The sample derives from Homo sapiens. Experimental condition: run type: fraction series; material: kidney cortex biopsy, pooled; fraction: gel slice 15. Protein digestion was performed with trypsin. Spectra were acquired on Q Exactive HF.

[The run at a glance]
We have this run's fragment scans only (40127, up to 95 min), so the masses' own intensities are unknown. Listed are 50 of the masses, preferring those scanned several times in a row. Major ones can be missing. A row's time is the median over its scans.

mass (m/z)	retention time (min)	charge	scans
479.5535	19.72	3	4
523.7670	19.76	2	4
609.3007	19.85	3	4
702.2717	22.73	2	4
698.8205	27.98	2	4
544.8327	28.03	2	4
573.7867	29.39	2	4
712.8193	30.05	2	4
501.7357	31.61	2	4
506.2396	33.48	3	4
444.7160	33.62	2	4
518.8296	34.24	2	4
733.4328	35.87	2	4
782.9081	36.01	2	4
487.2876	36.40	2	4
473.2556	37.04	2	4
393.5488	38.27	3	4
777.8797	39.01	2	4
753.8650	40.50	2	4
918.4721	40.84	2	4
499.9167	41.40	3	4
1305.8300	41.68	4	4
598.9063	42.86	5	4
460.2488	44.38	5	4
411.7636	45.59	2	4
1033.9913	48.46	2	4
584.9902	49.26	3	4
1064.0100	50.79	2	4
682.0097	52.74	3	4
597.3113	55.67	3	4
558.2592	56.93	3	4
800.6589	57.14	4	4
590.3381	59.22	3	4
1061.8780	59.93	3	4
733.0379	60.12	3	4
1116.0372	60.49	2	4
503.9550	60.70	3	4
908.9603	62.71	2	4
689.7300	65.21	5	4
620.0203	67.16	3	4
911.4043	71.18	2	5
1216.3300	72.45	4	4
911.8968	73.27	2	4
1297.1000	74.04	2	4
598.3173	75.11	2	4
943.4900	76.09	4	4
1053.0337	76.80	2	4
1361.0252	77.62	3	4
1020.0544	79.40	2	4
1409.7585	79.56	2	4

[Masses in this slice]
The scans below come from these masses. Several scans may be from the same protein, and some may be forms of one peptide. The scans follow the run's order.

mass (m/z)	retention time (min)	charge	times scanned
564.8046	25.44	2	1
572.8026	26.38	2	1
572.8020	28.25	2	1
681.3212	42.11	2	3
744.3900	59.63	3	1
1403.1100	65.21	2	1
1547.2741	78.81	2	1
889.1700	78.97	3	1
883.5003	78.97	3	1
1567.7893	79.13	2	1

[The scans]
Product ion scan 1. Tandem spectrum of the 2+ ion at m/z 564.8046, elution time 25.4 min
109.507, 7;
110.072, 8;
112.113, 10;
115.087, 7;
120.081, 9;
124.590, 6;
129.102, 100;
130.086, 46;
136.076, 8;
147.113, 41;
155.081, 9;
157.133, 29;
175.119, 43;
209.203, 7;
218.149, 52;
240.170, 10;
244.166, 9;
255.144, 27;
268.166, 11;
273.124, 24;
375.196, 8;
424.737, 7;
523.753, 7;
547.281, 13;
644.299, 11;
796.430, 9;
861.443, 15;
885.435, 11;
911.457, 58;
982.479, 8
Candidate: [Delta:H(2)C(2)]-LQGTRVDDAK
Estimated confidence: 90%
Fragment matches: [(129.102, "y1-H2O"), (911.457, "b8"), (218.149, "y2"), (130.086, "y1-NH3"), (147.113, "y1"), (861.443, "y8"), (268.166, "b2"), (240.170, "a2"), (112.113, "a1"), (796.430, "b7")]

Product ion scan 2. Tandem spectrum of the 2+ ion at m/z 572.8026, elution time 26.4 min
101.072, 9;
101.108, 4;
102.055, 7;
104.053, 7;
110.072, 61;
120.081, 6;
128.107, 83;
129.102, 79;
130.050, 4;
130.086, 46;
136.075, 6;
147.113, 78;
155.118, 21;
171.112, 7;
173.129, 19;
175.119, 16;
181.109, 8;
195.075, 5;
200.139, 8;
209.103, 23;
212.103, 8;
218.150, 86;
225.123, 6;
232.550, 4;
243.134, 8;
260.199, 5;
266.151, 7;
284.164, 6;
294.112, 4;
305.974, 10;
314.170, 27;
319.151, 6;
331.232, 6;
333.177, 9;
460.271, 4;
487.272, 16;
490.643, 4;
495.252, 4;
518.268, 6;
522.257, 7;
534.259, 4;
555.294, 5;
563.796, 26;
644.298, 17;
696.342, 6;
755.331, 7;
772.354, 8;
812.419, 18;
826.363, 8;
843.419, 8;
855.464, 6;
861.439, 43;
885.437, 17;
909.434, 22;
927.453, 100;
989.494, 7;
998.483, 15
Compared with scan 1, the neutral mass is about 16.00 Da heavier. Shared peaks include scan 1's y1, y2 and y8. Moved by the same mass: that scan's b2 to 284.164, b7 to 812.419, b8 to 927.453.
Candidate: [Acetyl]-LQGTRVDDAK
Estimated confidence: 90%
Fragment matches: [(927.453, "b8"), (218.150, "y2"), (128.107, "a1"), (129.102, "y1-H2O"), (147.113, "y1"), (130.086, "y1-NH3"), (861.439, "y8"), (563.796, "parent-H2O 2+"), (909.434, "b8-H2O"), (812.419, "b7"), (998.483, "b9"), (101.072, "imm Q"), (333.177, "y3"), (843.419, "y8-H2O"), (200.139, "y2-H2O"), (989.494, "y9"), (266.151, "b2-H2O"), (284.164, "b2"), (495.252, "y9 2+"), (101.108, "imm K")]

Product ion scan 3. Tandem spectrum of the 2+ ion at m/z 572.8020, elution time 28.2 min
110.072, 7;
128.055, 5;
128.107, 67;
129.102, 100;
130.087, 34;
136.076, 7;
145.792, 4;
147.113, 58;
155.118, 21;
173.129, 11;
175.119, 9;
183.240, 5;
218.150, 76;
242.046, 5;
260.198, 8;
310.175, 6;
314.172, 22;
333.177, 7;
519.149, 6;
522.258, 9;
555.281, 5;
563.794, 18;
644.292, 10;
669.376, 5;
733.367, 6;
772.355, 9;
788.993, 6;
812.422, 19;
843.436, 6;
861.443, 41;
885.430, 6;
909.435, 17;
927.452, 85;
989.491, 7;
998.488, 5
Same precursor as scan 2, but 2 min later. Recurring here: scan 2's b7, b8, b9, y1, y2, y3, y8 and y9.
Candidate: [Acetyl]-LQGTRVDDAK
Estimated confidence: 90%
Fragment matches: [(129.102, "y1-H2O"), (927.452, "b8"), (218.150, "y2"), (128.107, "a1"), (147.113, "y1"), (861.443, "y8"), (130.087, "y1-NH3"), (812.422, "b7"), (563.794, "parent-H2O 2+"), (909.435, "b8-H2O"), (989.491, "y9"), (333.177, "y3"), (843.436, "y8-H2O"), (998.488, "b9")]

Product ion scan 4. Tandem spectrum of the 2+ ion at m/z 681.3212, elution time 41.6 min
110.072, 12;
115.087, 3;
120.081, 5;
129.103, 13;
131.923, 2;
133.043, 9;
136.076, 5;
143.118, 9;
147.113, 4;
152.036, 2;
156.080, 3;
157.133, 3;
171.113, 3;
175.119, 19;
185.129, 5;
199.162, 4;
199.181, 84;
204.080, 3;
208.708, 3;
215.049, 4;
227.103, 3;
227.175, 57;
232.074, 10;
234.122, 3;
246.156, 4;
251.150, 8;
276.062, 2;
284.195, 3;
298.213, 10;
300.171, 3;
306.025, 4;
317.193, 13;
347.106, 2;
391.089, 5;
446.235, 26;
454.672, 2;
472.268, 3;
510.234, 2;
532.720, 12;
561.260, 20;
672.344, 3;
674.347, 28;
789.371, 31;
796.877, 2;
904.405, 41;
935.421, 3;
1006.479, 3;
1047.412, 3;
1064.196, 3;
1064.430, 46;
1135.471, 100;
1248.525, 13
Candidate: ILAC[Carbamidomethyl]DDLDEAAR
Estimated confidence: 99%
Fragment matches: [(1135.471, "y10"), (199.181, "a2"), (227.175, "b2"), (1064.430, "y9"), (904.405, "y8"), (789.371, "y7"), (674.347, "y6"), (446.235, "y4"), (561.260, "y5"), (175.119, "y1"), (317.193, "y3"), (532.720, "y9 2+"), (298.213, "b3"), (232.074, "internal AC[Carbamidomethyl]"), (133.043, "imm C(cam)"), (185.129, "internal LA"), (391.089, "internal C[Carbamidomethyl]DD"), (246.156, "y2"), (157.133, "internal LA-CO"), (1047.412, "y9-NH3"), (204.080, "internal AC[Carbamidomethyl]-CO"), (276.062, "internal C[Carbamidomethyl]D")]

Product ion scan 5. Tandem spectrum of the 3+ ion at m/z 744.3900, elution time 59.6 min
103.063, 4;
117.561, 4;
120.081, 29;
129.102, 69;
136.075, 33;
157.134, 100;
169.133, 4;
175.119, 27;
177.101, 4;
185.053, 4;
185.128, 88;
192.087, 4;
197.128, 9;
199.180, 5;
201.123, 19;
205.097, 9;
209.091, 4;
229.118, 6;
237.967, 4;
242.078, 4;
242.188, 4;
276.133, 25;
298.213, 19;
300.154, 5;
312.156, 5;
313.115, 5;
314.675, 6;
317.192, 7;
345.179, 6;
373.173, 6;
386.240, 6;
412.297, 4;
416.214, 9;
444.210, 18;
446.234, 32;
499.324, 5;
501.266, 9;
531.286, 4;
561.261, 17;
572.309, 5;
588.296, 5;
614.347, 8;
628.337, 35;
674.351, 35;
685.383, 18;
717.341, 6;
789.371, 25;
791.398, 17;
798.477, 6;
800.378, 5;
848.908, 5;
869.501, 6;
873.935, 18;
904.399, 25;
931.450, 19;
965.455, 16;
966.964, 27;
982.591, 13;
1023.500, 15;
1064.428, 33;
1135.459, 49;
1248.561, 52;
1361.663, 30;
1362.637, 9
Candidate: ALIADSGLKILAC[Carbamidomethyl]DDLDEAAR as its M+1 isotope
Estimated confidence: 99%
Fragment matches: [(157.134, "a2"), (185.128, "b2"), (1248.561, "y11"), (1135.459, "y10"), (674.351, "y6"), (628.337, "b7"), (1064.428, "y9"), (446.234, "y4"), (175.119, "y1"), (966.964, "y18 2+"), (789.371, "y7"), (904.399, "y8"), (201.123, "internal DL-CO"), (298.213, "b3"), (931.450, "y17 2+"), (873.935, "y16 2+"), (561.261, "y5"), (1023.500, "y19 2+"), (982.591, "b10"), (317.192, "y3"), (373.173, "internal DSGL"), (869.501, "b9"), (386.240, "internal SGLK"), (229.118, "internal DL"), (300.154, "internal IAD"), (242.188, "internal LK")]

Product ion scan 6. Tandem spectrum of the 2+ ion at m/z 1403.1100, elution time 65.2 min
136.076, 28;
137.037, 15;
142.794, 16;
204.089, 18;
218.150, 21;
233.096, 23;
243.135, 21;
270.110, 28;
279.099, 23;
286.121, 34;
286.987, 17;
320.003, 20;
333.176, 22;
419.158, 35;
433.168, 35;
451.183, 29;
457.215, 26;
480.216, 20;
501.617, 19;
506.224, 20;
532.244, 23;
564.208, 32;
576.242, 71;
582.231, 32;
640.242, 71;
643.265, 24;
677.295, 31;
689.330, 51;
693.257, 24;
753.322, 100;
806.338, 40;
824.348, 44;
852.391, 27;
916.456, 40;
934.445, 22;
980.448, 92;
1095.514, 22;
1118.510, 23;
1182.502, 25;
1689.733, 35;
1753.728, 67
Candidate: YDATMIEINPMVEDSDGAVLC[Carbamidomethyl]M[Oxidation]DAK as its M+1 isotope
Estimated confidence: 85%
Runners-up: YDATMIEIN[Deamidated]PMVEDSDGAVLC[Carbamidomethyl]M[Oxidation]DAK, 10%
Deamidation and a 13C precursor both add about 1 Da.
Fragment matches, assuming the first: [(753.322, "y6"), (980.448, "y9"), (640.242, "y5"), (576.242, "y5-CH4SO"), (1753.728, "y16"), (689.330, "y6-CH4SO"), (824.348, "b7"), (806.338, "b7-H2O"), (916.456, "y9-CH4SO"), (433.168, "b4-H2O"), (1689.733, "y16-CH4SO"), (419.158, "internal DATM"), (582.231, "b5"), (564.208, "b5-H2O"), (677.295, "b6-H2O"), (451.183, "b4"), (136.076, "imm Y"), (852.391, "y7"), (1182.502, "y11"), (233.096, "internal TM"), (279.099, "b2"), (1118.510, "y11-CH4SO"), (333.176, "y3"), (218.150, "y2"), (243.135, "internal IE"), (480.216, "y4")]

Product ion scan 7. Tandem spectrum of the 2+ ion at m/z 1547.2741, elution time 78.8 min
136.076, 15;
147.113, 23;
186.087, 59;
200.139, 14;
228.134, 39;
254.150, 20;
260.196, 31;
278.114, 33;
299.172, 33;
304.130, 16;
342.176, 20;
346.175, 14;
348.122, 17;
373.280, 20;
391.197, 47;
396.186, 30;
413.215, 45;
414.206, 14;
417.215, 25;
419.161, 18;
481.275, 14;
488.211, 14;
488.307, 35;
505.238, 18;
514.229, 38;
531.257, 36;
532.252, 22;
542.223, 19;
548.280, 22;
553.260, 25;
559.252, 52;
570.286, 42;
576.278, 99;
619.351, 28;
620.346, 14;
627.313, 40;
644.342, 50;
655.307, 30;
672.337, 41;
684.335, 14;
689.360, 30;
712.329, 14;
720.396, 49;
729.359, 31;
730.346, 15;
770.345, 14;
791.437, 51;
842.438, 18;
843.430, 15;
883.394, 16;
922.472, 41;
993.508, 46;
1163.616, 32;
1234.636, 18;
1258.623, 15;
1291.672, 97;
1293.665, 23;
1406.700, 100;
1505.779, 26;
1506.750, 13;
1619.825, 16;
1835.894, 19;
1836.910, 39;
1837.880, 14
Candidate: ANLNYIGLDGNIGC[Carbamidomethyl]LVN[Deamidated]GAGLAMATMDIIK
Estimated confidence: 99%
Fragment matches: [(1406.700, "y14"), (576.278, "b5"), (1291.672, "y13"), (186.087, "b2"), (559.252, "b5-NH3"), (791.437, "y7"), (720.396, "y6"), (391.197, "internal LNY"), (993.508, "y9"), (413.215, "b4"), (672.337, "b6-NH3"), (922.472, "y8"), (228.134, "internal NL"), (1836.910, "y18 isotope"), (488.307, "y4"), (299.172, "b3"), (278.114, "internal NY"), (1163.616, "y11"), (729.359, "b7-NH3"), (260.196, "y2"), (396.186, "b4-NH3"), (689.360, "b6"), (619.351, "y5"), (1505.779, "y15"), (147.113, "y1"), (548.280, "a5"), (373.280, "y3"), (342.176, "internal NLN"), (1835.894, "y18"), (505.238, "internal NLNY"), (842.438, "b8-NH3"), (419.161, "internal ATMD"), (348.122, "internal TMD"), (304.130, "internal MAT"), (136.076, "imm Y"), (200.139, "internal NL-CO")]

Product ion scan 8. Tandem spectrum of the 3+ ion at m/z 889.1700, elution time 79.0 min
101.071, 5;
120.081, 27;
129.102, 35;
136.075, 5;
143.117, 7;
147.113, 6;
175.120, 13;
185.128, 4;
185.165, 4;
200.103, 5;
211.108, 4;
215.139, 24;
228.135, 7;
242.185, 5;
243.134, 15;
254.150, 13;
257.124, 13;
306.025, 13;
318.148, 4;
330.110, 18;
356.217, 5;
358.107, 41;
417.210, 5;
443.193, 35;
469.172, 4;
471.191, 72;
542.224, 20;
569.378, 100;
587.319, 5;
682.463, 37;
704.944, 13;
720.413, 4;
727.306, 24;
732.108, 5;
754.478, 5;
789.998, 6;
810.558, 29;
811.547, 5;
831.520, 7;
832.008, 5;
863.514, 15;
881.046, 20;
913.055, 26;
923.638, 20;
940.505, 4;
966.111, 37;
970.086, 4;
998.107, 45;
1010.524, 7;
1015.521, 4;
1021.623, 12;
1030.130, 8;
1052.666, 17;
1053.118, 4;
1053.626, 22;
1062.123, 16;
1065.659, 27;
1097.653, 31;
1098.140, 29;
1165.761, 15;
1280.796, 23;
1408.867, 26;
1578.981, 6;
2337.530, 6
Candidate: C[Carbamidomethyl]DVIAQGIVMAVKDLEIKIPVVVR
Estimated confidence: 90%
Fragment matches: [(569.378, "y5"), (682.463, "y6"), (810.558, "y7"), (1408.867, "y12"), (727.306, "b7-NH3"), (1280.796, "y11"), (923.638, "y8"), (1052.666, "y9"), (1165.761, "y10"), (704.944, "y12 2+"), (175.120, "y1"), (257.124, "internal AQG"), (1578.981, "y14"), (789.998, "y14 2+"), (101.071, "imm Q"), (754.478, "y13 2+"), (356.217, "internal LEI")]

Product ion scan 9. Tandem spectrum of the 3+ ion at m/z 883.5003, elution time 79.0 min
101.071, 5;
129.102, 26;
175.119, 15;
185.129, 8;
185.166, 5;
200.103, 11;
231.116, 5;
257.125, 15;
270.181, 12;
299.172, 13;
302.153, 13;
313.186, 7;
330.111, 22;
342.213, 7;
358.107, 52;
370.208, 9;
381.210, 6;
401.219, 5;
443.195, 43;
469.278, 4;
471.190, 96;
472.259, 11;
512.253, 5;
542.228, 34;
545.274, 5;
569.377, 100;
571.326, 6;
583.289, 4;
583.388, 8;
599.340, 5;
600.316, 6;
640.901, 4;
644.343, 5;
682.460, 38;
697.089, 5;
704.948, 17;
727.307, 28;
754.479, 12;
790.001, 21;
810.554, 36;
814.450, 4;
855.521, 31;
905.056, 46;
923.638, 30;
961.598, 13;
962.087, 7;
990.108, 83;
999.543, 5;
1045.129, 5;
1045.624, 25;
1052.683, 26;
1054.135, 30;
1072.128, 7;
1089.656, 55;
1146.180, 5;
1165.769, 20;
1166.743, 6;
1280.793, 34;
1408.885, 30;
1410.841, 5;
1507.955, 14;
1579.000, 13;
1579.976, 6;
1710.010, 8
Against scan 8, the neutral mass is about 17.01 Da lighter. The peaks in common include scan 8's y9, y10, y11, y12, y12 2+, y13 2+, y14 and y14 2+.
Candidate: C[Pyro-carbamidomethyl]DVIAQGIVMAVKDLEIKIPVVVR
Estimated confidence: 70%
Runners-up: something else, 30%
Fragment matches: [(569.377, "y5"), (471.190, "b4"), (990.108, "y18 2+"), (1089.656, "y20 2+"), (358.107, "b3"), (905.056, "y16 2+"), (443.195, "a4"), (682.460, "y6"), (810.554, "y7"), (1280.793, "y11"), (542.228, "b5"), (855.521, "y15 2+"), (1054.135, "y19 2+"), (1408.885, "y12"), (923.638, "y8"), (727.307, "b7"), (1052.683, "y9"), (1045.624, "y19-NH3 2+"), (330.111, "a3"), (790.001, "y14 2+"), (1165.769, "y10"), (704.948, "y12 2+"), (175.119, "y1"), (257.125, "internal AQG"), (1507.955, "y13"), (302.153, "internal VMA"), (961.598, "y17 2+"), (299.172, "internal QGI"), (1579.000, "y14"), (754.479, "y13 2+"), (270.181, "internal GIV"), (200.103, "internal AQ"), (370.208, "internal IAQG"), (185.129, "internal IA"), (583.388, "y10 2+"), (313.186, "internal IAQ"), (1045.129, "y19-H2O 2+"), (401.219, "internal GIVM"), (231.116, "internal VM"), (101.071, "imm Q"), (640.901, "y11 2+")]

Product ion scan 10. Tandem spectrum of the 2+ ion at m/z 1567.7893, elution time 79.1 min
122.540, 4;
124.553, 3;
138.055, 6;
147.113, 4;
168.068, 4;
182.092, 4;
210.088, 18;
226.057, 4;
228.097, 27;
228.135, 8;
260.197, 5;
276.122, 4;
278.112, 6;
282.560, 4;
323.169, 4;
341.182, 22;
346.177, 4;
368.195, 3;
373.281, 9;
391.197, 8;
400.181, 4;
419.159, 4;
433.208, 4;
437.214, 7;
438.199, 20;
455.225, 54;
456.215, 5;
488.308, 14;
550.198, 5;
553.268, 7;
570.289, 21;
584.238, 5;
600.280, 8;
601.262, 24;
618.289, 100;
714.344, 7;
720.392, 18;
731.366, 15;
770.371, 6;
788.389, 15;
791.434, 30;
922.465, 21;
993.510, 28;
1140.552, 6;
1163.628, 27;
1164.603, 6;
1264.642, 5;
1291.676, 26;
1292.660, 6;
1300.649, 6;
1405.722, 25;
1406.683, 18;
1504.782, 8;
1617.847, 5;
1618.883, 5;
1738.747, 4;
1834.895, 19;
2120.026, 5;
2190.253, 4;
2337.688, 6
Compared with scan 7, this peptide measures about 41.03 Da heavier. The peaks in common include that scan's y3, y4, y6, y7, y8, y9, y11 and y13.
Candidate: [Acetyl]-ANLNYIGLDGNIGC[Carbamidomethyl]LVNGAGLAMATMDIIK
Estimated confidence: 90%
Fragment matches: [(618.289, "b5"), (455.225, "b4"), (791.434, "y7"), (993.510, "y9"), (1163.628, "y11"), (228.097, "b2"), (1291.676, "y13"), (1405.722, "y14"), (601.262, "b5-NH3"), (341.182, "b3"), (922.465, "y8"), (438.199, "b4-NH3"), (1834.895, "y18"), (720.392, "y6"), (210.088, "b2-H2O"), (731.366, "b6"), (788.389, "b7"), (488.308, "y4"), (373.281, "y3"), (600.280, "b5-H2O"), (228.135, "internal NL"), (391.197, "internal LNY"), (1504.782, "y15"), (714.344, "b6-NH3"), (437.214, "b4-H2O"), (1300.649, "b12"), (278.112, "internal NY"), (770.371, "b7-H2O"), (1617.847, "y16"), (260.197, "y2"), (323.169, "b3-H2O"), (419.159, "internal ATMD"), (400.181, "internal LDGN"), (147.113, "y1")]

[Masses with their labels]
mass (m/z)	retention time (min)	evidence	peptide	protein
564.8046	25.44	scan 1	[Delta:H(2)C(2)]-LQGTRVDDAK	SUCLA2
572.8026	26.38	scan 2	[Acetyl]-LQGTRVDDAK	SUCLA2
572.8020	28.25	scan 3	[Acetyl]-LQGTRVDDAK	SUCLA2
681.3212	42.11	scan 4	ILAC[Carbamidomethyl]DDLDEAAR	SUCLA2
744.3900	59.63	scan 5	ALIADSGLKILAC[Carbamidomethyl]DDLDEAAR as its M+1 isotope	SUCLA2
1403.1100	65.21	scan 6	YDATMIEINPMVEDSDGAVLC[Carbamidomethyl]M[Oxidation]DAK as its M+1 isotope	SUCLA2
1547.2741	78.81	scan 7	ANLNYIGLDGNIGC[Carbamidomethyl]LVN[Deamidated]GAGLAMATMDIIK	SUCLA2
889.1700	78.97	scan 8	C[Carbamidomethyl]DVIAQGIVMAVKDLEIKIPVVVR	SUCLA2
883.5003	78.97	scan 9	C[Pyro-carbamidomethyl]DVIAQGIVMAVKDLEIKIPVVVR (uncertain)	SUCLA2, if the peptide is right
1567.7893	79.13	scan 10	[Acetyl]-ANLNYIGLDGNIGC[Carbamidomethyl]LVNGAGLAMATMDIIK	SUCLA2

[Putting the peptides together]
- Scans 1, 2, 3, 4, 5, 6, 7, 8 and 10: 6 peptides of Succinate--CoA ligase [ADP-forming] subunit beta, mitochondrial (SUCLA2, Q9P2R7). These scans cover residues 250-274, 307-336 and 384-438 of its 463 residues. Scan 9 may belong here too.